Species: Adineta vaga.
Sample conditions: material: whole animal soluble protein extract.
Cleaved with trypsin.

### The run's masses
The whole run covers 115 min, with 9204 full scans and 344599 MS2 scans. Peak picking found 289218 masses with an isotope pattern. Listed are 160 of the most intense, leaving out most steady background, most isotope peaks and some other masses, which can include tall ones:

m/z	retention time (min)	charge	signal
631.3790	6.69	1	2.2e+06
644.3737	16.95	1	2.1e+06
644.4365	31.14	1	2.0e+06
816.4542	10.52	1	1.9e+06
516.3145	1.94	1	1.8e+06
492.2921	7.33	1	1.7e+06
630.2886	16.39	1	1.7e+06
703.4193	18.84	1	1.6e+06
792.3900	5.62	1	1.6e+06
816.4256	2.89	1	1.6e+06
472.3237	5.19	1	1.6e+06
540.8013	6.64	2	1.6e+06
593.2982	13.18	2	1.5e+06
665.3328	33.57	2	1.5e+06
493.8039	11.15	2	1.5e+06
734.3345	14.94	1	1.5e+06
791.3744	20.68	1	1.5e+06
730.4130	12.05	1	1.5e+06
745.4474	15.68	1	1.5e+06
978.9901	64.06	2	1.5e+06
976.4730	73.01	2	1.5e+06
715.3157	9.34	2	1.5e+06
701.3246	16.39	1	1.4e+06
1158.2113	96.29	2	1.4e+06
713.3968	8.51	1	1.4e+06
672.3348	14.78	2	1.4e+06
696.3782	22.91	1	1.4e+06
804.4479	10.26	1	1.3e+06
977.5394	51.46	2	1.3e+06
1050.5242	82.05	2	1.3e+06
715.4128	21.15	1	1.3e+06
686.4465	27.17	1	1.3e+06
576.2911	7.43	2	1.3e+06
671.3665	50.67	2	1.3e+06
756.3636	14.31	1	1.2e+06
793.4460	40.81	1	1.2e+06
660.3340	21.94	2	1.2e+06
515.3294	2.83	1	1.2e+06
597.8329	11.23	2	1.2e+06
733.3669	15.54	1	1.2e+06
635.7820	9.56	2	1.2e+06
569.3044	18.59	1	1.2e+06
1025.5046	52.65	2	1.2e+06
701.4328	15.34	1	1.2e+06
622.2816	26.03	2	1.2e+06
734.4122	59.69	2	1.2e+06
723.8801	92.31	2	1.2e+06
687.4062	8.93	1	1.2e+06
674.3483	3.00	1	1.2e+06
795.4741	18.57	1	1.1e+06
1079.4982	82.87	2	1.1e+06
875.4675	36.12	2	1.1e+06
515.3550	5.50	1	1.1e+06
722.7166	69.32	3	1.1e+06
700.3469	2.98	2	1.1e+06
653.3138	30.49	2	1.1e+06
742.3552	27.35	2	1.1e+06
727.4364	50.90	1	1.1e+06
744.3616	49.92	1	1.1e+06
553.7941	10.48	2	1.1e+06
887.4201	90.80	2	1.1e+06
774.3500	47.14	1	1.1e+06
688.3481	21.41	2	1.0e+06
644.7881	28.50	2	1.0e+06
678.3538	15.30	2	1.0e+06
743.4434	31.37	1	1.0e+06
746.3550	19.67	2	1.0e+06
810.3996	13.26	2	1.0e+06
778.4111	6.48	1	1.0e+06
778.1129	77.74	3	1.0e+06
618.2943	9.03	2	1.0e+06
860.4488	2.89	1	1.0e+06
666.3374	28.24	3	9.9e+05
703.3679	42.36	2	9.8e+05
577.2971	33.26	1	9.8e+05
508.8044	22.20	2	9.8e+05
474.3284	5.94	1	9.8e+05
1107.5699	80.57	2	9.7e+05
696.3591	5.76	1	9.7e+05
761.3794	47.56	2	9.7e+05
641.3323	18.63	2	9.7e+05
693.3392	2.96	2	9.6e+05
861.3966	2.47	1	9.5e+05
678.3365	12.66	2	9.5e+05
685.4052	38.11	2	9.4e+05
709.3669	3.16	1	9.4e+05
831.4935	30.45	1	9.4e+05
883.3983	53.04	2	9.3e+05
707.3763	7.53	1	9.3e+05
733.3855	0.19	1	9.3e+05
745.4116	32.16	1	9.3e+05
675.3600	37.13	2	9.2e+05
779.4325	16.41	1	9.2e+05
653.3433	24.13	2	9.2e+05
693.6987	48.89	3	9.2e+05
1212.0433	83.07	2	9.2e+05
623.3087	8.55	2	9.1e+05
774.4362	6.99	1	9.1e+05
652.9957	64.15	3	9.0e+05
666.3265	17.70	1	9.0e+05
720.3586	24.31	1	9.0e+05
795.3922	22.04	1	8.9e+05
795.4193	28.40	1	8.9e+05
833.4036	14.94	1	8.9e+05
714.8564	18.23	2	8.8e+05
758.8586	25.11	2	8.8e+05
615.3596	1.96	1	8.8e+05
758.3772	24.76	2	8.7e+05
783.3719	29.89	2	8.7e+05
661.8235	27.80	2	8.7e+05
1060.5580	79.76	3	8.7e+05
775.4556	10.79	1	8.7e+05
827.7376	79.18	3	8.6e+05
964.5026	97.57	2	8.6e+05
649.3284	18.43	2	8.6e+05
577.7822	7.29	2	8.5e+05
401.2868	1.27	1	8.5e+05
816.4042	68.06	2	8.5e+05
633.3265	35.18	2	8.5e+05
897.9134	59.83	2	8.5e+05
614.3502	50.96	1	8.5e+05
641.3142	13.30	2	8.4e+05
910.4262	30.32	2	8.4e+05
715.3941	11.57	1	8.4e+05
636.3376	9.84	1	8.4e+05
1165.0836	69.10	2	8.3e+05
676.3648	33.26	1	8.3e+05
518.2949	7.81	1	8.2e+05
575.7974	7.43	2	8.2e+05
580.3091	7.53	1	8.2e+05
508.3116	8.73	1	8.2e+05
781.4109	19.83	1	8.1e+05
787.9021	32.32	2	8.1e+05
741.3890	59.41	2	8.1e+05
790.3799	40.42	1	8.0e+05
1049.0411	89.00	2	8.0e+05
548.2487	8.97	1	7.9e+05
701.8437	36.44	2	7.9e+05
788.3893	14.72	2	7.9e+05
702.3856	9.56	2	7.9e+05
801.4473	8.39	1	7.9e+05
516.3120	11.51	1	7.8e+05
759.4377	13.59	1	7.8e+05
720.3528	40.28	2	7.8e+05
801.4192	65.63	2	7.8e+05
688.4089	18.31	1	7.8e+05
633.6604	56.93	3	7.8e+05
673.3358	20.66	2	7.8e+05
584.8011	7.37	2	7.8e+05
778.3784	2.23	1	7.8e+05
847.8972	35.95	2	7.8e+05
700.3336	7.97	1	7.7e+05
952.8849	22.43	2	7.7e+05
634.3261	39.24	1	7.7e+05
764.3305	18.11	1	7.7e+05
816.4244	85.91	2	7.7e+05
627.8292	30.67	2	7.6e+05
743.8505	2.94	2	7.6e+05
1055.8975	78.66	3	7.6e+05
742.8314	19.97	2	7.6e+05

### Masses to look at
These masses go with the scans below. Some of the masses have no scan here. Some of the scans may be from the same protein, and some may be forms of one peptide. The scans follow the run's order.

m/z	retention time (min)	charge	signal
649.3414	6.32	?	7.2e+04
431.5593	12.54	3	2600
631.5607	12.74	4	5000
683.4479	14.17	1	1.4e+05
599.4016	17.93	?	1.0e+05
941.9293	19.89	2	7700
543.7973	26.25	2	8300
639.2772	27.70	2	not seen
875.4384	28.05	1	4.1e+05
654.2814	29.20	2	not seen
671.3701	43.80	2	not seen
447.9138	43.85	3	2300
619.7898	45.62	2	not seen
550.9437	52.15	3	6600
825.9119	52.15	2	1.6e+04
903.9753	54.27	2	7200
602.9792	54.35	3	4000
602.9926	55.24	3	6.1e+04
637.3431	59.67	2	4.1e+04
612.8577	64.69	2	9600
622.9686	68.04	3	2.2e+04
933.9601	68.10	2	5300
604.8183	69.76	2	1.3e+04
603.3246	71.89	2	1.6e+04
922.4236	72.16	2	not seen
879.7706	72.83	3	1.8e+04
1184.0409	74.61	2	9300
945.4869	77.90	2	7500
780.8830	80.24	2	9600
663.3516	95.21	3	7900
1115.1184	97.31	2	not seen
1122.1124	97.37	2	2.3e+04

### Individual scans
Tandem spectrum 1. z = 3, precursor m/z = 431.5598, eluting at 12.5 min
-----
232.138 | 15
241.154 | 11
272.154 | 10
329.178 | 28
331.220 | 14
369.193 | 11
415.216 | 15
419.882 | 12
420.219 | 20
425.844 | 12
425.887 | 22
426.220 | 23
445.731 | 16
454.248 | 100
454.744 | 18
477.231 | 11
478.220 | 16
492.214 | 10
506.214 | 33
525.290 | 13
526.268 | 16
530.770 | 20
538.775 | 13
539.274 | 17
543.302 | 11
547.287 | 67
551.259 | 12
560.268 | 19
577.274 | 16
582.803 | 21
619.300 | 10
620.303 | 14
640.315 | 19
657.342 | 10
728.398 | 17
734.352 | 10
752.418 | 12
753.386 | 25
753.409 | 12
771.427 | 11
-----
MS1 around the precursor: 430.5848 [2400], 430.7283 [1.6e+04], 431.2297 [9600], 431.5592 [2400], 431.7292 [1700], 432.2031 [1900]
Ions assigned:
331.220: y2 +RR
543.302: y4 +PD
272.154: y4^2
657.342: y5 +N
329.178: y5^2
454.248: y7^2 +HI
547.287: y8^2 +W
582.803: y9^2 +A
525.290: y4-H2O
526.268: y4-NH3
640.315: y5-NH3
752.418: y6-H2O
753.409: y6-NH3
445.731: y7-NH3^2
538.775: y8-NH3^2
506.214: b4-NH3
619.300: b5-NH3
415.216: b7-H2O^2
551.259: b9-NH3^2
425.887: p-NH3^3
426.220: p-NH3^3 iso1
Call: QAWHINPDRR (0.98)
Protein: Tyrosine-protein kinase (XAT740_LOCUS50854, A0A816CK35, Adineta ricciae)

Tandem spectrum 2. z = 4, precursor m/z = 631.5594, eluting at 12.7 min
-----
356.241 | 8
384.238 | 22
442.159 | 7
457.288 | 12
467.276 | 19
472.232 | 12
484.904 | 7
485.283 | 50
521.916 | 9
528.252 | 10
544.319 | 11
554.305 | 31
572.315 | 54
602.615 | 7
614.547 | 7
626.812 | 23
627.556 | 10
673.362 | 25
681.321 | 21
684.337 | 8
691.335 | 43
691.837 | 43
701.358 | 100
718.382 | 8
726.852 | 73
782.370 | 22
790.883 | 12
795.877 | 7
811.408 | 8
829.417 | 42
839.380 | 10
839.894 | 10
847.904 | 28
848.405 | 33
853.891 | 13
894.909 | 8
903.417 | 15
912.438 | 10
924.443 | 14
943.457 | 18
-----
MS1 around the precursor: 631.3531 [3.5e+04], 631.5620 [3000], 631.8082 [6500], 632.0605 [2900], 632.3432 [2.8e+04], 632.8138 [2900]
Ions assigned: -
Call: unknown

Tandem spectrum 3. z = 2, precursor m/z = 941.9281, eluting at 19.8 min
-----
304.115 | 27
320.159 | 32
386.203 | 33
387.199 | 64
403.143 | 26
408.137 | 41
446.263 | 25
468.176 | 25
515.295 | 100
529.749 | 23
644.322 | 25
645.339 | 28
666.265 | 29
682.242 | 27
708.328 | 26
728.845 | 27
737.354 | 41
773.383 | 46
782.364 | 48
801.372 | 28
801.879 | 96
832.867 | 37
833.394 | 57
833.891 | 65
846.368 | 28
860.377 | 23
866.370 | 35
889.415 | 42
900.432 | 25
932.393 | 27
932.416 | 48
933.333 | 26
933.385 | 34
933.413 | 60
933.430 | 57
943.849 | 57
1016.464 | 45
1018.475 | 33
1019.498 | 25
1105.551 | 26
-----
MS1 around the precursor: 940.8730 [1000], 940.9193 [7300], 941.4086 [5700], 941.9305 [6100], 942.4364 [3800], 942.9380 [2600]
Ions assigned: -
Call: none found

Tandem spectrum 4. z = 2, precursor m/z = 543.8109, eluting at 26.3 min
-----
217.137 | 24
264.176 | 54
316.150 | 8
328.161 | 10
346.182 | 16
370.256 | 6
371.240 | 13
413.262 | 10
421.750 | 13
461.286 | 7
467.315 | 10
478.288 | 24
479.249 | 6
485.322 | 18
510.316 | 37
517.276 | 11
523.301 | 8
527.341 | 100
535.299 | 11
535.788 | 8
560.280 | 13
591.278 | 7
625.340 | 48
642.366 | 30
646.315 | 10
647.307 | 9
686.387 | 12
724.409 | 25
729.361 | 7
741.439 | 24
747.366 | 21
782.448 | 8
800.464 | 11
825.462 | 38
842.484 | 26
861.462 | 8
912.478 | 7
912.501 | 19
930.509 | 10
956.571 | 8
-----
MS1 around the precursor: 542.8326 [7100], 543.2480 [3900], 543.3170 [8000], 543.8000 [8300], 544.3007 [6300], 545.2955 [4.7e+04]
Ions assigned:
527.341: y4
264.176: y4^2
642.366: y5 +D
741.439: y6 +V
842.484: y7 +T
421.750: y7^2
478.288: y8^2 +L
346.182: b3 +MLT
560.280: b5 +VD
912.501: b8 +PVR
413.262: y3-NH3
510.316: y4-NH3
625.340: y5-NH3
724.409: y6-NH3
825.462: y7-NH3
217.137: a2
535.299: p-NH3^2
316.150: internal-TVD
Call: MLTVDPVRR (0.99)
Protein: non-specific serine/threonine protein kinase (EDS130_LOCUS28378, A0A815AK55, Adineta ricciae)

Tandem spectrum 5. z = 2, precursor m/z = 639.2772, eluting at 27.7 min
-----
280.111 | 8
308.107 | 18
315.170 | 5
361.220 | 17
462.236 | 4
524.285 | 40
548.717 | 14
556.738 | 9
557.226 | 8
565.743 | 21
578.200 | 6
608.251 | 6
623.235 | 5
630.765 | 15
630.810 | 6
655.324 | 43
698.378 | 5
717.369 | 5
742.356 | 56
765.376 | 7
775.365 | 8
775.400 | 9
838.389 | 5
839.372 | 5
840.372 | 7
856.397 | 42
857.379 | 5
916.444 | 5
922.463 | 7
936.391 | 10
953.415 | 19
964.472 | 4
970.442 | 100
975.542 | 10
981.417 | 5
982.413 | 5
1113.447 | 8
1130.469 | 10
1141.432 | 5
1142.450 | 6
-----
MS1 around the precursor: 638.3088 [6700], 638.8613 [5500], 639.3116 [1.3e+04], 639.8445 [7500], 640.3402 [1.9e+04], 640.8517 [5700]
Ions assigned:
361.220: y3 +SVR
524.285: y4 +Y
655.324: y5 +M
742.356: y6 +S
856.397: y7 +N
970.442: y8 +N
1130.469: y9 +C(+57.02)
565.743: y9^2
308.107: b2 +FC(+57.02)
838.389: y7-H2O
839.372: y7-NH3
953.415: y8-NH3
1113.447: y9-NH3
556.738: y9-H2O^2
557.226: y9-NH3^2
280.111: a2
630.765: p-NH3^2
Call: FC(+57.02)NNSMYSVR (0.99)
Protein: a variant or close relative of non-specific serine/threonine protein kinase (EDS130_LOCUS28378, A0A815AK55, Adineta ricciae)

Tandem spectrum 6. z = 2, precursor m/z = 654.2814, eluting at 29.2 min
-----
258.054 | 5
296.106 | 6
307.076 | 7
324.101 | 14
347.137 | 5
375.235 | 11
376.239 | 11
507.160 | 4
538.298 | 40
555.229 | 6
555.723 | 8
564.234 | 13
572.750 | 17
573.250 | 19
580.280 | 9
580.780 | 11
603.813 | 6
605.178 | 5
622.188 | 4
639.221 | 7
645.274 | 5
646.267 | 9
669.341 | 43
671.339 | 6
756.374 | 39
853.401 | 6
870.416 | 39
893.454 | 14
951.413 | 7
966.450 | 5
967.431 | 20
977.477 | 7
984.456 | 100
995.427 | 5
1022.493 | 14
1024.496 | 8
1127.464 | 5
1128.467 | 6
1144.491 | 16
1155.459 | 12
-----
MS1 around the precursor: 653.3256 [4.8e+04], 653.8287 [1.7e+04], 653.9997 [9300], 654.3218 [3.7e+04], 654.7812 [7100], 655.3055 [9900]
Ions assigned:
375.235: y3 +SVR(+14.02)
538.298: y4 +Y
669.341: y5 +M
756.374: y6 +S
870.416: y7 +N
984.456: y8 +N
1144.491: y9 +C(+57.02)
572.750: y9^2
324.101: b2 +YC(+57.02)
639.221: b5 +NNS
966.450: y8-H2O
967.431: y8-NH3
1127.464: y9-NH3
564.234: y9-NH3^2
622.188: b5-NH3
296.106: a2
645.274: p-H2O^2
573.250: y9^2 iso1
1128.467: y9-NH3 iso1
Call: YC(+57.02)NNSMYSVR(+14.02) (0.85); else other (0.15)
Protein: non-specific serine/threonine protein kinase (EDS130_LOCUS28378, A0A815AK55, Adineta ricciae)

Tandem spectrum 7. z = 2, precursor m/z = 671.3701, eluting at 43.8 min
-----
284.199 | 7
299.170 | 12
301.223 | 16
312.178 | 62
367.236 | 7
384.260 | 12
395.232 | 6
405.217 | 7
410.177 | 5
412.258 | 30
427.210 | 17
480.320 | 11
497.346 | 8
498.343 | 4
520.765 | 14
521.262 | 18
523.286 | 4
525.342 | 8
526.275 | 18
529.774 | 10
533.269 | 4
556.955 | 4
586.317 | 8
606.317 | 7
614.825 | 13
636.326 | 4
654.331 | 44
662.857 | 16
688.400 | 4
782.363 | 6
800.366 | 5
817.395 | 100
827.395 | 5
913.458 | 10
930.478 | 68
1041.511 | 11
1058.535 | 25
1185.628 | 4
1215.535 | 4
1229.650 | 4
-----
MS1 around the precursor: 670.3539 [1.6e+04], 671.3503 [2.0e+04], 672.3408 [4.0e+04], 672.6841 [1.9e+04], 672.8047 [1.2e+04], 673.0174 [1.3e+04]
Ions assigned:
312.178: y2 +HR
427.210: y3 +D
526.275: y4 +V
654.331: y5 +Q
817.395: y6 +Y
930.478: y7 +L
1058.535: y8 +Q
529.774: y8^2
586.317: y9^2 +L
614.825: y10^2 +G
284.199: b3 +LGL
412.258: b4 +Q
525.342: b5 +L
688.400: b6 +Y
410.177: y3-NH3
636.326: y5-H2O
800.366: y6-NH3
913.458: y7-NH3
1041.511: y8-NH3
520.765: y8-H2O^2
521.262: y8-NH3^2
606.317: y10-NH3^2
395.232: b4-NH3
384.260: a4
497.346: a5
662.857: p-NH3^2
299.170: internal-GLQ
405.217: internal-QLY
533.269: internal-QLYQ
Call: LGLQLYQVDHR (0.99)
Protein: non-specific serine/threonine protein kinase (EDS130_LOCUS28378, A0A815AK55, Adineta ricciae)

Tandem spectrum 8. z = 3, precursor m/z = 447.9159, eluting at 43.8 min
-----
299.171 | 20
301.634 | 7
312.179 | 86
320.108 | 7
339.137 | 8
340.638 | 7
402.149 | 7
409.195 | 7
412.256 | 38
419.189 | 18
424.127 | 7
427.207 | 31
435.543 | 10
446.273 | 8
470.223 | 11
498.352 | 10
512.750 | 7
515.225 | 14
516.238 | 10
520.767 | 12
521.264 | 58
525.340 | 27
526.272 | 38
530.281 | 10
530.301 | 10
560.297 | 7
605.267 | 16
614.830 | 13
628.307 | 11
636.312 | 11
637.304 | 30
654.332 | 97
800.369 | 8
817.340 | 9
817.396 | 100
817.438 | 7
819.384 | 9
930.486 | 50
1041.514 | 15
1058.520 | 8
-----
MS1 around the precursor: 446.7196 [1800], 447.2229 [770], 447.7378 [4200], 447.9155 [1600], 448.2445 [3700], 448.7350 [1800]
The same neutral mass as scan 7, in a different charge state and at about the same time. Recurring here: scan 7's y2, y3, y4, y5, y6, y7, y8 and y10^2.
Ions assigned:
312.179: y2 +HR
427.207: y3 +D
526.272: y4 +V
654.332: y5 +Q
817.396: y6 +Y
409.195: y6^2
930.486: y7 +L
1058.520: y8 +Q
614.830: y10^2 +GL
412.256: b4
525.340: b5 +L
636.312: y5-H2O
637.304: y5-NH3
800.369: y6-NH3
1041.514: y8-NH3
520.767: y8-H2O^2
521.264: y8-NH3^2
299.171: internal-GLQ
Call: LGLQLYQVDHR (0.99)
Protein: non-specific serine/threonine protein kinase (EDS130_LOCUS28378, A0A815AK55, Adineta ricciae)

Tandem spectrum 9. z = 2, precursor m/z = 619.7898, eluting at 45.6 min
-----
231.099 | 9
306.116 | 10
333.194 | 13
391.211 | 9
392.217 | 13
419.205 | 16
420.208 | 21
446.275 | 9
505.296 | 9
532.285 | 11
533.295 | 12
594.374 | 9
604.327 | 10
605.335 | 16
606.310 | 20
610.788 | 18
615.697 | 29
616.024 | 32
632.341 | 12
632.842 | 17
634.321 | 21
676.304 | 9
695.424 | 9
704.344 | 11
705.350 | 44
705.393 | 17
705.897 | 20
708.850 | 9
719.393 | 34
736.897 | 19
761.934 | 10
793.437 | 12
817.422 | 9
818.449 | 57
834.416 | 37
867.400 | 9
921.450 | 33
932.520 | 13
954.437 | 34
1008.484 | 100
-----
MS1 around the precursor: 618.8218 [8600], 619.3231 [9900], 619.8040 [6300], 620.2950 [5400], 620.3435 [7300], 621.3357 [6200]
Ions assigned:
333.194: y2 +WK
446.275: y3 +L
606.310: y4 +C(+57.02)
719.393: y5 +I
834.416: y6 +D
921.450: y7 +S
1008.484: y8 +S
231.099: b2 +TE
610.788: p-H2O^2
Call: TESSDIC(+57.02)LWK (0.99)
Protein: Arsenite methyltransferase (EDS130_LOCUS18377, A0A814IIJ1, Adineta ricciae)

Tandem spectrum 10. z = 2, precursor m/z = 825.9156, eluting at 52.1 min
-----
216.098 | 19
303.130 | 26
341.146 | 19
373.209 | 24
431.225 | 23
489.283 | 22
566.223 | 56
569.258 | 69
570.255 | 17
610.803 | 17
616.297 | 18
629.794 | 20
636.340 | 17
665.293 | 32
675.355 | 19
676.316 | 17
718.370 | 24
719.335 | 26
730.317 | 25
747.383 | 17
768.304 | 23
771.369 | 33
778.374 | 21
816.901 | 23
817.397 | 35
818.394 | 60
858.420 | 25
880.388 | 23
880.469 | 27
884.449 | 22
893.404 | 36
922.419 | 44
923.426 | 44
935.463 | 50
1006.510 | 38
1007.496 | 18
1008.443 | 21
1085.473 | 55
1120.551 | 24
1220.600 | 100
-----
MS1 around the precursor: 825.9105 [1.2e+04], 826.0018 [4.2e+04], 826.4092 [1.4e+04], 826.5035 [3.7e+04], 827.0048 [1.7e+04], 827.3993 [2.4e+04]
Ions assigned:
636.340: y5
880.469: y7 +IM
1220.600: y10 +PQD
610.803: y10^2
718.370: y12^2 +SK
216.098: b2 +SQ
303.130: b3 +S
431.225: b4 +K
771.369: b7 +PQD
884.449: b8 +I
629.794: b11^2 +MNE
816.901: p-H2O^2
817.397: p-NH3^2
341.146: internal-PQD
Call: SQSKPQDIMNEVFK (0.99)
Protein: non-specific serine/threonine protein kinase (EDS130_LOCUS28378, A0A815AK55, Adineta ricciae)

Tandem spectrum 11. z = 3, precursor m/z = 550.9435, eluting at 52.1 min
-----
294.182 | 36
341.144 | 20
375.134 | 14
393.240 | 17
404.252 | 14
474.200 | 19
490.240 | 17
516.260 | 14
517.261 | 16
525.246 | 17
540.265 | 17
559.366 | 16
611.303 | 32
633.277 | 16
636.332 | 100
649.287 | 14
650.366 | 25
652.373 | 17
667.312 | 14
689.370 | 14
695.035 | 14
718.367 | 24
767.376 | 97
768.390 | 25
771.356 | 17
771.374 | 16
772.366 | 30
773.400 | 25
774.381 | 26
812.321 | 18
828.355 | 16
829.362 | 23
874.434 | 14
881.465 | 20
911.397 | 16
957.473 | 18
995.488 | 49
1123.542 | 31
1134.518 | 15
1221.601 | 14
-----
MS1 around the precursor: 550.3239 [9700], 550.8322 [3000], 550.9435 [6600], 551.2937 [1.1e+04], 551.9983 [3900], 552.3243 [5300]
Same neutral mass as scan 10, at another charge and at about the same time. The peaks in common include scan 10's b7, y5 and y12^2.
Ions assigned:
294.182: y2 +FK
636.332: y5 +NEV
767.376: y6 +M
995.488: y8 +DI
1123.542: y9 +Q
718.367: y12^2 +SKP
771.356: b7
773.400: y13-H2O^2
341.144: internal-PQD
375.134: internal-MNE
474.200: internal-DIMN
Call: SQSKPQDIMNEVFK (0.99)
Protein: non-specific serine/threonine protein kinase (EDS130_LOCUS28378, A0A815AK55, Adineta ricciae)

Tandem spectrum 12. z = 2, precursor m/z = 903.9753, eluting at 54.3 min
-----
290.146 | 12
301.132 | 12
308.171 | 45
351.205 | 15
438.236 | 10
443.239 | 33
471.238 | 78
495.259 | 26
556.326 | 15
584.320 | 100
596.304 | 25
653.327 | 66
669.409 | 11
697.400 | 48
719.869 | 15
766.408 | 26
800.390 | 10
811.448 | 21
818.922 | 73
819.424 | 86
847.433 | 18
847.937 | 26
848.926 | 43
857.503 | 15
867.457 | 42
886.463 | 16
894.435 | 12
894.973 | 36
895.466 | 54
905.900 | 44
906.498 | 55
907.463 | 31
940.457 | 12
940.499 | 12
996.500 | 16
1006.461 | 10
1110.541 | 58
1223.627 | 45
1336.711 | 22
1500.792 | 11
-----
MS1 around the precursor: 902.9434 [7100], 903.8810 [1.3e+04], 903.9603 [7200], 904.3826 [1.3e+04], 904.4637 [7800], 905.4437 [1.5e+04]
Ions assigned:
351.205: y3 +FGK
438.236: y4 +S
495.259: y5 +G
596.304: y6 +T
653.327: y7 +G
766.408: y8 +L
867.457: y9 +T
996.500: y10 +E
1110.541: y11 +N
1223.627: y12 +L
1336.711: y13 +I
818.922: y15^2 +HY
847.433: y16^2 +G
308.171: b3 +IGH
471.238: b4 +Y
584.320: b5 +I
697.400: b6 +L
811.448: b7 +N
940.499: b8 +E
719.869: b14-H2O^2
443.239: a4
556.326: a5
669.409: a6
894.973: p-H2O^2
895.466: p-NH3^2
301.132: internal-HY
819.424: y15^2 iso1
847.937: y16^2 iso1
Call: IGHYILNETLGTGSFGK (0.99)
Protein: non-specific serine/threonine protein kinase (EDS130_LOCUS28378, A0A815AK55, Adineta ricciae)

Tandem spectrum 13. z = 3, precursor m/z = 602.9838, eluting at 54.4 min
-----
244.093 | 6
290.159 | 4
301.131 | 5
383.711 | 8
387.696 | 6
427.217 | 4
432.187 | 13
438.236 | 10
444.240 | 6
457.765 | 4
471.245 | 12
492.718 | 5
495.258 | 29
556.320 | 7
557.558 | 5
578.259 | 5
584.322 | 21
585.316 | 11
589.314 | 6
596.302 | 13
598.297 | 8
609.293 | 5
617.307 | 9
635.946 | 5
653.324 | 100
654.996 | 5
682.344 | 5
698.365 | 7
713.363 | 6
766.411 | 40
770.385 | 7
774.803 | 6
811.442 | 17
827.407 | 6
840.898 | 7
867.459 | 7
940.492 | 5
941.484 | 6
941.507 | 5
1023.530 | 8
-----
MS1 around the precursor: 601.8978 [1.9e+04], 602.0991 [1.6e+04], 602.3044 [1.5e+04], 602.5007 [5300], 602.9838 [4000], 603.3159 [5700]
Same neutral mass as scan 12, in a different charge state and at about the same time. Shared peaks include scan 12's b7, b8, y4, y5, y6, y7, y8 and y9.
Ions assigned:
438.236: y4
495.258: y5 +G
596.302: y6 +T
653.324: y7 +G
766.411: y8 +L
383.711: y8^2
867.459: y9 +T
584.322: b5
811.442: b7 +LN
940.492: b8 +E
290.159: b3-H2O
1023.530: b9-H2O
244.093: internal-NE
301.131: internal-HY
Call: IGHYILNETLGTGSFGK (0.99)
Protein: non-specific serine/threonine protein kinase (EDS130_LOCUS28378, A0A815AK55, Adineta ricciae)

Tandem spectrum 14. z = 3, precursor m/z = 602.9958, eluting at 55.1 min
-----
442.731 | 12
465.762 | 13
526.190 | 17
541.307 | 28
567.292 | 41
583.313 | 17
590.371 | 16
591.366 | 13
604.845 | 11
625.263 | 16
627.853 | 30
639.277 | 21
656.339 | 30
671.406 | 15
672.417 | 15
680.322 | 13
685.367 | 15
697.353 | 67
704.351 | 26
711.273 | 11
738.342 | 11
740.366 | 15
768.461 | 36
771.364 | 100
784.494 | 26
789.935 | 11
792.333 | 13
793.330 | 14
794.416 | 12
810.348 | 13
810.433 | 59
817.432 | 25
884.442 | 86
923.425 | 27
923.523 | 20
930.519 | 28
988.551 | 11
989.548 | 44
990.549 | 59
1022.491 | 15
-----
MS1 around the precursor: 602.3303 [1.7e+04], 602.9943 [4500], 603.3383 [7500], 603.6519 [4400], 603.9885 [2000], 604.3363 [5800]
Ions assigned:
541.307: y5
656.339: y6 +D
771.364: y7 +D
884.442: y8 +L
442.731: y8^2
789.935: y14^2
583.313: b5
697.353: b6 +N
810.433: b7 +L
923.523: b8 +L
680.322: b6-NH3
704.351: b13-NH3^2
Call: DLKPENLLLDDASHVK (0.99)
Protein: non-specific serine/threonine protein kinase (EDS130_LOCUS28378, A0A815AK55, Adineta ricciae)

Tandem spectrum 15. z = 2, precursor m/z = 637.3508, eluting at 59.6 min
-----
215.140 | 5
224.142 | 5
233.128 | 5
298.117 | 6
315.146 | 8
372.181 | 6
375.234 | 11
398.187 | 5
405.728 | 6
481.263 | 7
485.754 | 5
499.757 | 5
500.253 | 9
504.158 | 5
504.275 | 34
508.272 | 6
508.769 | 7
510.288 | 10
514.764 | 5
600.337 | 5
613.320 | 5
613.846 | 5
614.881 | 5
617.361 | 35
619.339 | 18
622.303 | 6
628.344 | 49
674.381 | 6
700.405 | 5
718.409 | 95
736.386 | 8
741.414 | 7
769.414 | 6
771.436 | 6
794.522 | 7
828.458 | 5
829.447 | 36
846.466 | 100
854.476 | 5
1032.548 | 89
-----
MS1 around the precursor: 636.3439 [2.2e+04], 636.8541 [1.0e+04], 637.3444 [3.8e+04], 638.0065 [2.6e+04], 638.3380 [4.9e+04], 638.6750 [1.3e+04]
Ions assigned:
375.234: y3 +ISR
504.275: y4 +E
617.361: y5 +L
718.409: y6 +T
846.466: y7 +Q
1032.548: y8 +W
600.337: y5-NH3
828.458: y7-H2O
829.447: y7-NH3
224.142: b2-H2O
628.344: p-H2O^2
215.140: internal-TL
315.146: internal-WQ
Call: QLWQTLEISR (0.99)
Protein: Aminoglycoside phosphotransferase domain-containing protein (BJG266_LOCUS11973, A0A813ZK81, Adineta steineri)

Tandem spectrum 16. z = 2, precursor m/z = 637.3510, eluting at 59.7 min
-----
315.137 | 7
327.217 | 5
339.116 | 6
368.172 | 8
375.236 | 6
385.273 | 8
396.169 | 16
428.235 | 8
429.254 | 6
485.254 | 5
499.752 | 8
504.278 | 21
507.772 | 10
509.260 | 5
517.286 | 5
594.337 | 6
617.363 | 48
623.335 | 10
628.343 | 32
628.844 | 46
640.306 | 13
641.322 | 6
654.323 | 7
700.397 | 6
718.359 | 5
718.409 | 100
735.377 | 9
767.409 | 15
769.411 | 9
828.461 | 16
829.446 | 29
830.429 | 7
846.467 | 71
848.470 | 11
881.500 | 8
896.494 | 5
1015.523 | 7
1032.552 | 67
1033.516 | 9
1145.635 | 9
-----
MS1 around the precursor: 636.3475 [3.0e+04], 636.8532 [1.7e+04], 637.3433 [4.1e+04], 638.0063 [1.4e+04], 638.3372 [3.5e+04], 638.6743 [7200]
The same precursor as scan 15 and at about the same time. Recurring here: that scan's y3, y4, y5, y6, y7 and y8.
Ions assigned:
375.236: y3 +ISR
504.278: y4 +E
617.363: y5 +L
718.409: y6 +T
846.467: y7 +Q
1032.552: y8 +W
1145.635: y9 +L
428.235: b3 +QLW
700.397: y6-H2O
828.461: y7-H2O
829.446: y7-NH3
1015.523: y8-NH3
507.772: y8-H2O^2
640.306: b5-NH3
628.343: p-H2O^2
628.844: p-H2O^2 iso1
Call: QLWQTLEISR (0.99)
Protein: Aminoglycoside phosphotransferase domain-containing protein (BJG266_LOCUS11973, A0A813ZK81, Adineta steineri)

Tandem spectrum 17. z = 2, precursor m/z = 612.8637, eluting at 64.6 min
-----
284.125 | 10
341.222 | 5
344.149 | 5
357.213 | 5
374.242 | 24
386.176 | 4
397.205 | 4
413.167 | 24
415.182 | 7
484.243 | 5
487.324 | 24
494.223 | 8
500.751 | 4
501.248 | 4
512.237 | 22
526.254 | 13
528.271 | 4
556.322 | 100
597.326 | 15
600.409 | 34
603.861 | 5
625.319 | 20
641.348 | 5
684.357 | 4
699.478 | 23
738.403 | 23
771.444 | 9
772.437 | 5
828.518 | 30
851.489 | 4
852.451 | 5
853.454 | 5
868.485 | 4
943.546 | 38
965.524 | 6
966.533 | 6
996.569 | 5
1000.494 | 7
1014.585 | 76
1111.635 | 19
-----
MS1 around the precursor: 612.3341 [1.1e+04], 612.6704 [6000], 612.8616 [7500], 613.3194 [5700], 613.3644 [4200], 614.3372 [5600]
Ions assigned:
374.242: y3 +NLK
487.324: y4 +I
600.409: y5 +L
699.478: y6 +V
828.518: y7 +E
943.546: y8 +D
1014.585: y9 +A
1111.635: y10 +P
556.322: y10^2
397.205: b4
526.254: b5 +E
625.319: b6 +V
738.403: b7 +L
851.489: b8 +I
965.524: b9 +N
357.213: y3-NH3
996.569: y9-H2O
597.326: a6
603.861: p-H2O^2
284.125: internal-PAD
413.167: internal-PADE
415.182: internal-ADEV
512.237: internal-PADEV
966.533: b9 iso1
Call: LPADEVLINLK (0.50); else IPADEVLINLK (0.50)
Protein: Tyrosine-protein kinase (XAT740_LOCUS50854, A0A816CK35, Adineta ricciae)

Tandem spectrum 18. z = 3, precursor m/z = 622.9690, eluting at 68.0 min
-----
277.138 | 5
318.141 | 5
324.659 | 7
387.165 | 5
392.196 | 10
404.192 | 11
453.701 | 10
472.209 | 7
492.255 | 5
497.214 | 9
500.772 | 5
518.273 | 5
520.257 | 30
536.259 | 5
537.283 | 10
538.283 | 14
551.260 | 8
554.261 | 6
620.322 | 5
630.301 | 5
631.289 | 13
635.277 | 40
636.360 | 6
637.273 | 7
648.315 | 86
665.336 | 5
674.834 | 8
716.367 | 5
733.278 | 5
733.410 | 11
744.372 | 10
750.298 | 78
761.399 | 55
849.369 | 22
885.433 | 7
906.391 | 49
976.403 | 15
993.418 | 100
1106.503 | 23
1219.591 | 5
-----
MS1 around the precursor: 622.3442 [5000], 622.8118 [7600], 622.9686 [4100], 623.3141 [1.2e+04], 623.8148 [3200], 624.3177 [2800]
Ions assigned:
472.209: y3 +C(+57.02)HR
635.277: y4 +Y
318.141: y4^2
750.298: y5 +D
849.369: y6 +V
906.391: y7 +G
453.701: y7^2
993.418: y8 +S
497.214: y8^2
1106.503: y9 +I
1219.591: y10 +I
885.433: y14^2
392.196: b3 +PFF
520.257: b4 +Q
648.315: b5 +Q
761.399: b6 +I
733.278: y5-NH3
976.403: y8-NH3
630.301: b5-H2O
631.289: b5-NH3
744.372: b6-NH3
620.322: a5
404.192: internal-FQQ
551.260: internal-FFQQ
Call: PFFQQIISGVDYC(+57.02)HR (0.99)
Protein: non-specific serine/threonine protein kinase (EDS130_LOCUS28378, A0A815AK55, Adineta ricciae)

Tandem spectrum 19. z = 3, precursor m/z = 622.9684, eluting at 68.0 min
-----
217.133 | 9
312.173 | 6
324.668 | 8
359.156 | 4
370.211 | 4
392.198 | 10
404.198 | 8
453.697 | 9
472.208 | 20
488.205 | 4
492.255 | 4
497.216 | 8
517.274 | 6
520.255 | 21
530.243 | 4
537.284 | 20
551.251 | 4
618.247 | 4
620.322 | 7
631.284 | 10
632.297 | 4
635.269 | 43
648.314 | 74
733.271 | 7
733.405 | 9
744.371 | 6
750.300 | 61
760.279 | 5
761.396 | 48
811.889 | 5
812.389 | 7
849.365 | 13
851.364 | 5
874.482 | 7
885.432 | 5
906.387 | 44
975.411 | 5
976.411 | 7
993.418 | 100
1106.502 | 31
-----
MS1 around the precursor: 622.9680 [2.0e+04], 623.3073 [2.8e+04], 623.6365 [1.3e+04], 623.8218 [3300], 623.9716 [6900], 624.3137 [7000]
The same precursor as scan 18 and at about the same time. Recurring here: scan 18's y5, y6, y7, y7^2, y8, y8^2, y9 and y14^2.
Ions assigned:
312.173: y2 +HR
472.208: y3 +C(+57.02)
635.269: y4 +Y
750.300: y5 +D
849.365: y6 +V
906.387: y7 +G
453.697: y7^2
993.418: y8 +S
497.216: y8^2
1106.502: y9 +I
811.889: y13^2
885.432: y14^2 +F
392.198: b3 +PFF
520.255: b4 +Q
648.314: b5 +Q
761.396: b6 +I
874.482: b7 +I
618.247: y4-NH3
733.271: y5-NH3
975.411: y8-H2O
488.205: y8-H2O^2
631.284: b5-NH3
744.371: b6-NH3
217.133: a2
620.322: a5
733.405: a6
359.156: internal-SGVD
370.211: internal-QQI
517.274: internal-FQQI
812.389: y13^2 iso1
Call: PFFQQIISGVDYC(+57.02)HR (0.99)
Protein: non-specific serine/threonine protein kinase (EDS130_LOCUS28378, A0A815AK55, Adineta ricciae)

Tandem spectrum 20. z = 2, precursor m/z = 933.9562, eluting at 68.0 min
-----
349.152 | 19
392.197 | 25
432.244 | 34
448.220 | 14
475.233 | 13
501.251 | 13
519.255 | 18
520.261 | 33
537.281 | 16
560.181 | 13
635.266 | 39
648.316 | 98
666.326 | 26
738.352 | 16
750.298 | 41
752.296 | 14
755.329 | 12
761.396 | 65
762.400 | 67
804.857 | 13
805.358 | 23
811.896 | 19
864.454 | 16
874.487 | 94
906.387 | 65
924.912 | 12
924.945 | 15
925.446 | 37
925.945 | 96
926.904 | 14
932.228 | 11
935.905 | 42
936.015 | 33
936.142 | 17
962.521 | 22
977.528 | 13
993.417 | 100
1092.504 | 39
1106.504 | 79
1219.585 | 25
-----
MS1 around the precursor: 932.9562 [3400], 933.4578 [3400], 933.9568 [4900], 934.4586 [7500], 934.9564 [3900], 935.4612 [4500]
The same neutral mass as scan 18, in a different charge state and at about the same time. Shared peaks include that scan's b5, b6, y4, y5, y7, y8, y9 and y10.
Ions assigned:
635.266: y4
750.298: y5 +D
906.387: y7 +GV
993.417: y8 +S
1106.504: y9 +I
1219.585: y10 +I
738.352: y12^2 +QQ
811.896: y13^2 +F
392.197: b3 +PFF
520.261: b4 +Q
648.316: b5 +Q
761.396: b6 +I
874.487: b7 +I
924.945: p-H2O^2
925.446: p-NH3^2
Call: PFFQQIISGVDYC(+57.02)HR (0.99)
Protein: non-specific serine/threonine protein kinase (EDS130_LOCUS28378, A0A815AK55, Adineta ricciae)

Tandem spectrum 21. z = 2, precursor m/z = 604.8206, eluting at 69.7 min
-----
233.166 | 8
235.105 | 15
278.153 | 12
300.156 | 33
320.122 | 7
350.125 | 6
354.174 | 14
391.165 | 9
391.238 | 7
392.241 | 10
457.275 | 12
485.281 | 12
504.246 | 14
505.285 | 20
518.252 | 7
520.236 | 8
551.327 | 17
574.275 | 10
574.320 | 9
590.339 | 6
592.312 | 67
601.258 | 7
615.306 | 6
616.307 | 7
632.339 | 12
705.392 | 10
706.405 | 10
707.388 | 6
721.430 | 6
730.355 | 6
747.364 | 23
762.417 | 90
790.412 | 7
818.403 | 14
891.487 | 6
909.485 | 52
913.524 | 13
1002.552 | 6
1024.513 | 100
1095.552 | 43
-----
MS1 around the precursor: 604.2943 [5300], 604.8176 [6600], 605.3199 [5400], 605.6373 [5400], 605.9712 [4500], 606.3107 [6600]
Ions assigned:
278.153: y2 +MK
391.238: y3 +I
505.285: y4 +N
592.312: y5 +S
705.392: y6 +L
762.417: y7 +G
909.485: y8 +F
1024.513: y9 +D
1095.552: y10 +A
300.156: b3 +IAD
504.246: b5 +FG
818.403: b8 +LSN
891.487: y8-H2O
790.412: a8
320.122: internal-DFG
391.165: internal-ADFG
Call: IADFGLSNIMK (0.99)
Protein: a variant or close relative of non-specific serine/threonine protein kinase (EDS130_LOCUS28378, A0A815AK55, Adineta ricciae)

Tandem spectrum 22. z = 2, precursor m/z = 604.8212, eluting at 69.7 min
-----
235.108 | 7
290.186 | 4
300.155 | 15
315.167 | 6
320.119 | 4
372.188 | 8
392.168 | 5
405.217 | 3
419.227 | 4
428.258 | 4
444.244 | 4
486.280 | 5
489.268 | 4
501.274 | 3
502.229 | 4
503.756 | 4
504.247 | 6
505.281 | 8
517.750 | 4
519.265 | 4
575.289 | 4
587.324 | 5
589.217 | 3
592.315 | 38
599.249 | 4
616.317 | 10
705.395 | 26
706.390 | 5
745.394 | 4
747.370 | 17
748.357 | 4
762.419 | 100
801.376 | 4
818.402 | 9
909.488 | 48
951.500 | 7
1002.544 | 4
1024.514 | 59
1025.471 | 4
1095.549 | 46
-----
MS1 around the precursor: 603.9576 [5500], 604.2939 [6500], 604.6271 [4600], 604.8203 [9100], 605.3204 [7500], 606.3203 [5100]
The same precursor as scan 21 and at about the same time. The peaks in common include scan 21's b8, y4, y5, y6, y7, y8, y9 and y10.
Ions assigned:
505.281: y4
592.315: y5 +S
705.395: y6 +L
762.419: y7 +G
909.488: y8 +F
1024.514: y9 +D
1095.549: y10 +A
300.155: b3 +IAD
504.247: b5 +FG
818.402: b8 +LSN
575.289: y5-NH3
745.394: y7-NH3
503.756: y9-H2O^2
801.376: b8-NH3
315.167: internal-LSN
372.188: internal-GLSN
405.217: internal-FGLS
Call: IADFGLSNIMK (0.99)
Protein: a variant or close relative of non-specific serine/threonine protein kinase (EDS130_LOCUS28378, A0A815AK55, Adineta ricciae)

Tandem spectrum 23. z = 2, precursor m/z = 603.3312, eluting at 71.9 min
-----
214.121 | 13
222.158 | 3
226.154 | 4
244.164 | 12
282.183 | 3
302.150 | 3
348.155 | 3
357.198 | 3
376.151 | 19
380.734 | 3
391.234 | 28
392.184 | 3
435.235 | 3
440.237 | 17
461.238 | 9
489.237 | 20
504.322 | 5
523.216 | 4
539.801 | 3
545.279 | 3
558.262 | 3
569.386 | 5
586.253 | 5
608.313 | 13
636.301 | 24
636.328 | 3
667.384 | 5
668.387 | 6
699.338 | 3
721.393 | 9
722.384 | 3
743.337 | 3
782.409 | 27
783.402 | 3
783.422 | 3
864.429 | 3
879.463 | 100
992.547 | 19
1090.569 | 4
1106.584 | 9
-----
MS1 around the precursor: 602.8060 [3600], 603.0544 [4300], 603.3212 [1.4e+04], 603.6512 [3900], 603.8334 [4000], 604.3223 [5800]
Ions assigned:
244.164: y2 +PK
391.234: y3 +F
504.322: y4 +L
667.384: y5 +Y
782.409: y6 +D
879.463: y7 +P
440.237: y7^2
992.547: y8 +L
1106.584: y9 +N
214.121: b2 +VN
226.154: y2-H2O
545.279: y9-NH3^2
376.151: internal-PDY
392.184: internal-DYL
489.237: internal-LPDY
636.301: internal-PDYLF
Call: VNLPDYLFPK (0.99)
Protein: non-specific serine/threonine protein kinase (EDS130_LOCUS28378, A0A815AK55, Adineta ricciae)

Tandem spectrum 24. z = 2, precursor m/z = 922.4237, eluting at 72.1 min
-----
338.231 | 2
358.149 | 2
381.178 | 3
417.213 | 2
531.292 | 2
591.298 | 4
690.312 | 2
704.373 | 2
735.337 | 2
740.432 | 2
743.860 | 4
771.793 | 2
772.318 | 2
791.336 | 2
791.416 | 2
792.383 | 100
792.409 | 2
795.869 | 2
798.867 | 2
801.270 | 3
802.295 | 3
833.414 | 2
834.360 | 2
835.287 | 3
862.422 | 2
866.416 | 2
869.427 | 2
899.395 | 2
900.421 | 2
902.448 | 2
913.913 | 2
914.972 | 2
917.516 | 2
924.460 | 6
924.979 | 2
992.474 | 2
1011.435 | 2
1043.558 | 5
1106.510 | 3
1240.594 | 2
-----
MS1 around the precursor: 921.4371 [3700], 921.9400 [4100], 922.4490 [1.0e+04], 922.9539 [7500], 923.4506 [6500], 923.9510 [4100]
Ions assigned: -
Call: unassigned

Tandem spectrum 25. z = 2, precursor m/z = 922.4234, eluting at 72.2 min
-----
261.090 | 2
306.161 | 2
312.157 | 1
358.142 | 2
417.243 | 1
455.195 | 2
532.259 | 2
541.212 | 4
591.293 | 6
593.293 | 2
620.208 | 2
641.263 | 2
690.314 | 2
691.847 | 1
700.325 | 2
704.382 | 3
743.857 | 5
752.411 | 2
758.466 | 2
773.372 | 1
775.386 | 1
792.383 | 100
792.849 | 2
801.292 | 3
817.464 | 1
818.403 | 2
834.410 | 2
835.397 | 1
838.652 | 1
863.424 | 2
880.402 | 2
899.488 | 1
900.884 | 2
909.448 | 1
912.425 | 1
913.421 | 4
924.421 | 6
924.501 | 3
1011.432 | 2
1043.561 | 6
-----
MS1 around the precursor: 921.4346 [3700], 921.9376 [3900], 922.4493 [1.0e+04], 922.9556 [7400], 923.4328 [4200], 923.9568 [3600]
Ions assigned: -
Call: no peptide assigned

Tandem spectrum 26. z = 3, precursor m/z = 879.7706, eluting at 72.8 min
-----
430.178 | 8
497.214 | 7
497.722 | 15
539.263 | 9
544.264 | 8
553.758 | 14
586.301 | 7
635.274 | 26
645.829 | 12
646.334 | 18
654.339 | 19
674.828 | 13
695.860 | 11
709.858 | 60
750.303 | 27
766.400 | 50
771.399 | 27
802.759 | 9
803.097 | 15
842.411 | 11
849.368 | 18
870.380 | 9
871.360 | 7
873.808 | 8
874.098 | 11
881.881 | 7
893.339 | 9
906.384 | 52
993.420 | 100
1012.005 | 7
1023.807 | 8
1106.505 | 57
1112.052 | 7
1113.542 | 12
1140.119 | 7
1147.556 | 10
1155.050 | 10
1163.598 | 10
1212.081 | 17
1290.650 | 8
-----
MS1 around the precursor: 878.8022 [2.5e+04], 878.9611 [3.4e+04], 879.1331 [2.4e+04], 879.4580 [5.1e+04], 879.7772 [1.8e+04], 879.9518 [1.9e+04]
Relative to scan 20, this peptide measures about 770.39 Da heavier. Recurring here: scan 20's y4, y5, y7, y8 and y9. Moved by the same mass: scan 20's b4 to 1290.650 (b11 here).
Ions assigned:
635.274: y4
750.303: y5 +D
849.368: y6 +V
906.384: y7 +G
993.420: y8 +S
497.214: y8^2
1106.505: y9 +I
553.758: y9^2
1012.005: y16^2
1112.052: y18^2 +EA
1147.556: y19^2 +A
1212.081: y20^2 +E
544.264: b5
771.399: b7 +AR
1290.650: b11
645.829: b11^2
709.858: b12^2 +Q
766.400: b13^2 +I
1155.050: b20-NH3^2
874.098: p-NH3^3
646.334: b11^2 iso1
Call: LTEAEARPFFQQIISGVDYC(+57.02)HR (0.99)
Protein: non-specific serine/threonine protein kinase (EDS130_LOCUS28378, A0A815AK55, Adineta ricciae)

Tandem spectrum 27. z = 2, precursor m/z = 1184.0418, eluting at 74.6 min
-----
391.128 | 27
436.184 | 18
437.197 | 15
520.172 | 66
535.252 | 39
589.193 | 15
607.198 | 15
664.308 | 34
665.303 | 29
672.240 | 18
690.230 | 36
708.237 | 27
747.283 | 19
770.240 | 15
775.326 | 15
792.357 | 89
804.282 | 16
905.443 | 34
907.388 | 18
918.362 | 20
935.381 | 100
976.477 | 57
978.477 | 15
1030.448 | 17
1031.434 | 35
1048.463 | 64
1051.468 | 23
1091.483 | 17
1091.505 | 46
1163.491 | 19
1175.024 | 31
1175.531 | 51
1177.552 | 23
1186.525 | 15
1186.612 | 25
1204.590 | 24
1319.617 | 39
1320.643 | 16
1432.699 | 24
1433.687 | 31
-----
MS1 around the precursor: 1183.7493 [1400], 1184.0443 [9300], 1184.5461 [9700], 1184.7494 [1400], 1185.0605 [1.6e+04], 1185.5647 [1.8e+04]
Ions assigned:
436.184: y3 +C(+57.02)EK
535.252: y4 +V
792.357: y6 +QE
905.443: y7 +I
976.477: y8 +A
1091.505: y9 +D
1204.590: y10 +L
1319.617: y11 +D
1432.699: y12 +I
391.128: b3 +TC(+57.02)E
520.172: b4 +E
607.198: b5 +S
935.381: b8 +TNI
1048.463: b9 +I
1163.491: b10 +D
775.326: y6-NH3
589.193: b5-H2O
804.282: b7-H2O
1030.448: b9-H2O
1031.434: b9-NH3
907.388: a8
1175.531: p-NH3^2
Call: TC(+57.02)EESTNIIDLDAIQEVC(+57.02)EK (0.99)
Protein: non-specific serine/threonine protein kinase (EDS130_LOCUS28378, A0A815AK55, Adineta ricciae)

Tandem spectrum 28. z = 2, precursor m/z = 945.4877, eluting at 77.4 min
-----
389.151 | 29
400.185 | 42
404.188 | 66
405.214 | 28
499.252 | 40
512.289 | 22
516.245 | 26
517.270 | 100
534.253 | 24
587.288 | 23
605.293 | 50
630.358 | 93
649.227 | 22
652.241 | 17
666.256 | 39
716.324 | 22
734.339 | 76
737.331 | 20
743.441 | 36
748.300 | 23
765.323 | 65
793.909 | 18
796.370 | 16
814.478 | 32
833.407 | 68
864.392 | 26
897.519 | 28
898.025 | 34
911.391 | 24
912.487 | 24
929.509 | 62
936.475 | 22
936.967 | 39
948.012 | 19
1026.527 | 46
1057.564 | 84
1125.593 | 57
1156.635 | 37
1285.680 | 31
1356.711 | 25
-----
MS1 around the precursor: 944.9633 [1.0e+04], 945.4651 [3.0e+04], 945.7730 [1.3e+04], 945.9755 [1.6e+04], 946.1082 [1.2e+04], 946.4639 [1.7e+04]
Ions assigned:
404.188: y3 +NDR
517.270: y4 +L
630.358: y5 +L
743.441: y6 +L
814.478: y7 +A
929.509: y8 +D
1057.564: y9 +Q
1156.635: y10 +V
1285.680: y11 +E
1356.711: y12 +A
793.909: y14^2 +TE
405.214: b4
534.253: b5 +E
605.293: b6 +A
734.339: b7 +E
833.407: b8 +V
912.487: y8-NH3
516.245: b5-H2O
587.288: b6-H2O
716.324: b7-H2O
936.475: p-H2O^2
936.967: p-NH3^2
Call: FGVTEAEVQDALLLNDR (0.99)
Protein: non-specific serine/threonine protein kinase (EDS130_LOCUS28378, A0A815AK55, Adineta ricciae)

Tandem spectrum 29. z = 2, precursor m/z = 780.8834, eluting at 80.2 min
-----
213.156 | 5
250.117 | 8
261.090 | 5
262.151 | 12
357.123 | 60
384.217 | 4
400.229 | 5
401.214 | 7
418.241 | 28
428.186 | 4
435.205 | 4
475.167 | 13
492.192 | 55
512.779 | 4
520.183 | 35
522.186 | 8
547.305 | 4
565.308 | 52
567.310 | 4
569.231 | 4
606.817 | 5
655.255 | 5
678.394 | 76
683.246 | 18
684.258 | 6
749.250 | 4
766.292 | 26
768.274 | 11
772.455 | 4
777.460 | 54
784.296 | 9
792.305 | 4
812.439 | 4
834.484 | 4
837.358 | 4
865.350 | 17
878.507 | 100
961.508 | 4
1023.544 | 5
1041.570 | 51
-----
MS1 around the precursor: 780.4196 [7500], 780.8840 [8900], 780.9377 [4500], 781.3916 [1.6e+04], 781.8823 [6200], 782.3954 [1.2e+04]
Ions assigned: -
Call: no reliable match

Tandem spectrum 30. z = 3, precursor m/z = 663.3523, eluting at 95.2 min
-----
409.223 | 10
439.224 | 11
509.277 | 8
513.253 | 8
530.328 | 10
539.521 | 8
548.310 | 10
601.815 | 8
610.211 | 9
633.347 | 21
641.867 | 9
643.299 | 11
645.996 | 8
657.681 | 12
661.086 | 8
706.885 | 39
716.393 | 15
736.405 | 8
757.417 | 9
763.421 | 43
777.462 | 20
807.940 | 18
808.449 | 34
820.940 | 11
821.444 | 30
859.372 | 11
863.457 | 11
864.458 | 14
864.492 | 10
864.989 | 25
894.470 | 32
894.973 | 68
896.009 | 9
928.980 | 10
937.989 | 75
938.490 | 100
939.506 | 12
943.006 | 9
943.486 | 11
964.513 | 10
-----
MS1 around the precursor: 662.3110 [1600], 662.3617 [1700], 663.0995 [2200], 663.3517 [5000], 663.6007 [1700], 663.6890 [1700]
Ions assigned:
633.347: y10^2
706.885: y11^2 +F
763.421: y12^2 +L
820.940: y13^2 +D
894.470: y14^2 +F
937.989: y15^2 +S
928.980: y15-H2O^2
657.681: p-NH3^3
894.973: y14^2 iso1
938.490: y15^2 iso1
Call: LSFDLFRPYAFLLEEK (0.90)
Protein: SSD domain-containing protein (EDS130_LOCUS591, A0A815V1M7, Adineta ricciae)

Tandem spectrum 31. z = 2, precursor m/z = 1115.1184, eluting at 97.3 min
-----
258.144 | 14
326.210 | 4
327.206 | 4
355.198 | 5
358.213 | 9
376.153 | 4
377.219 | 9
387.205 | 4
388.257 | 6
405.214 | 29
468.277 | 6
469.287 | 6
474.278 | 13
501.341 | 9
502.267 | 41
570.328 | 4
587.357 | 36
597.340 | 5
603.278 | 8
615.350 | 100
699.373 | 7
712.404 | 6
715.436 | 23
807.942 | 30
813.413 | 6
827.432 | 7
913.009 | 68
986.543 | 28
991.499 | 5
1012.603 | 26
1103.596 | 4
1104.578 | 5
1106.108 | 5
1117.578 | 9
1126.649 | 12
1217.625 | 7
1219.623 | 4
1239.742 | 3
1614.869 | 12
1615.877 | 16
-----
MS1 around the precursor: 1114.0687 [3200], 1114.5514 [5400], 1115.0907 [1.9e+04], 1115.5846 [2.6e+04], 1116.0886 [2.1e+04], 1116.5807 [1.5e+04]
Ions assigned: -
Call: no reliable match

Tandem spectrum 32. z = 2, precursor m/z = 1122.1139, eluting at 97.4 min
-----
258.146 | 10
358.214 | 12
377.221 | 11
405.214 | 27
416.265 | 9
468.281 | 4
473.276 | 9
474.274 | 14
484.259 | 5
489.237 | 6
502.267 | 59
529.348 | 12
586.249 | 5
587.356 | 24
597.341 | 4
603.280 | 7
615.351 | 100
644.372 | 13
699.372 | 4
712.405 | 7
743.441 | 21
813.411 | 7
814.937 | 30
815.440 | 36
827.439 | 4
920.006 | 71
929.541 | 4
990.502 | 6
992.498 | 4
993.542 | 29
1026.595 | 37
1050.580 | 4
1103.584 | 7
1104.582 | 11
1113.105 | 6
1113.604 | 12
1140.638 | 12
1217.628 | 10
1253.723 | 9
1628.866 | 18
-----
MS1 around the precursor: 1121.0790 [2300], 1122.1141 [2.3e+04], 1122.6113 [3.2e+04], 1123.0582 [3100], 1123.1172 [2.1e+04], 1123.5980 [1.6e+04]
Ions assigned:
416.265: y3 +LQR
529.348: y4 +L
644.372: y5 +D
743.441: y6 +V
929.541: y8 +SV
1026.595: y9 +P
1140.638: y10 +N
1253.723: y11 +L
1628.866: y14 +PDY
814.937: y14^2
920.006: y16^2 +PI
993.542: y17^2 +F
258.146: b3 +SGI
405.214: b4 +F
502.267: b5 +P
615.351: b6 +I
712.405: b7 +P
827.439: b8 +D
990.502: b9 +Y
1103.584: b10 +L
1217.628: b11 +N
484.259: b5-H2O
597.341: b6-H2O
377.221: a4
474.274: a5
587.356: a6
1113.105: p-H2O^2
1113.604: p-NH3^2
358.214: internal-IFP
489.237: internal-IPDY
603.280: internal-PDYLN
699.372: internal-PIPDYL
815.440: y14^2 iso1
Call: SGIFPIPDYLNPSVVDLLQR (0.99)
Protein: a variant or close relative of non-specific serine/threonine protein kinase (EDS130_LOCUS28378, A0A815AK55, Adineta ricciae)

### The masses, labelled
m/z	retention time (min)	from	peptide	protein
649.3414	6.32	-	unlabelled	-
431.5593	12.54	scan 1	QAWHINPDRR	Tyrosine-protein kinase (A0A816CK35)
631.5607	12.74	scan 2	unlabelled	-
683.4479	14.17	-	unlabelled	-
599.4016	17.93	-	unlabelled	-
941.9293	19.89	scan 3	unlabelled	-
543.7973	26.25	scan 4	MLTVDPVRR	non-specific serine/threonine protein kinase (A0A815AK55)
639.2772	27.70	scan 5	FC(+57.02)NNSMYSVR	a variant or close relative of non-specific serine/threonine protein kinase (A0A815AK55)
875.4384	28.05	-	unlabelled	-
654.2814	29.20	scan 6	YC(+57.02)NNSMYSVR(+14.02)	non-specific serine/threonine protein kinase (A0A815AK55)
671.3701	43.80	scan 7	LGLQLYQVDHR	non-specific serine/threonine protein kinase (A0A815AK55)
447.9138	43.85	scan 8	LGLQLYQVDHR	non-specific serine/threonine protein kinase (A0A815AK55)
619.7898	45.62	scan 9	TESSDIC(+57.02)LWK	Arsenite methyltransferase (A0A814IIJ1)
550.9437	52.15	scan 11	SQSKPQDIMNEVFK	non-specific serine/threonine protein kinase (A0A815AK55)
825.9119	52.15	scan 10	SQSKPQDIMNEVFK	non-specific serine/threonine protein kinase (A0A815AK55)
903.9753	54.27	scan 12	IGHYILNETLGTGSFGK	non-specific serine/threonine protein kinase (A0A815AK55)
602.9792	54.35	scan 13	IGHYILNETLGTGSFGK	non-specific serine/threonine protein kinase (A0A815AK55)
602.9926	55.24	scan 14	DLKPENLLLDDASHVK	non-specific serine/threonine protein kinase (A0A815AK55)
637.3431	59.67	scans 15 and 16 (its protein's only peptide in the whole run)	QLWQTLEISR	Aminoglycoside phosphotransferase domain-containing protein (A0A813ZK81) (rests on one peptide)
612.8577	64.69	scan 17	LPADEVLINLK (I or L uncertain)	Tyrosine-protein kinase (A0A816CK35)
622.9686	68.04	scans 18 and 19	PFFQQIISGVDYC(+57.02)HR	non-specific serine/threonine protein kinase (A0A815AK55)
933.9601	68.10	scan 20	PFFQQIISGVDYC(+57.02)HR	non-specific serine/threonine protein kinase (A0A815AK55)
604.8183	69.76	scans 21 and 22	IADFGLSNIMK	a variant or close relative of non-specific serine/threonine protein kinase (A0A815AK55)
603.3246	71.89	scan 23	VNLPDYLFPK	non-specific serine/threonine protein kinase (A0A815AK55)
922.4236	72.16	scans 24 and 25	unlabelled	-
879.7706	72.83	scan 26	LTEAEARPFFQQIISGVDYC(+57.02)HR	non-specific serine/threonine protein kinase (A0A815AK55)
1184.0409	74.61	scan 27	TC(+57.02)EESTNIIDLDAIQEVC(+57.02)EK	non-specific serine/threonine protein kinase (A0A815AK55)
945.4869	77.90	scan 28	FGVTEAEVQDALLLNDR	non-specific serine/threonine protein kinase (A0A815AK55)
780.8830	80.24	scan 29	unlabelled	-
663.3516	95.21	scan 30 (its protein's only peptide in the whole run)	LSFDLFRPYAFLLEEK	SSD domain-containing protein (A0A815V1M7) (rests on one peptide)
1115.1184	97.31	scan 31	unlabelled	-
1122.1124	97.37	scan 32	SGIFPIPDYLNPSVVDLLQR	a variant or close relative of non-specific serine/threonine protein kinase (A0A815AK55)

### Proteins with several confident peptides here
- Scans 1 and 17: 2 peptides of Tyrosine-protein kinase (XAT740_LOCUS50854, A0A816CK35, Adineta ricciae). These scans cover residues 336-346 and 367-376 of its 393 residues.
- Scans 4, 5, 6, 7, 8, 10, 11, 12, 13, 14, 18, 19, 20, 21, 22, 23, 26, 27, 28 and 32: 14 peptides of non-specific serine/threonine protein kinase (EDS130_LOCUS28378, A0A815AK55, Adineta ricciae) or of its close relatives.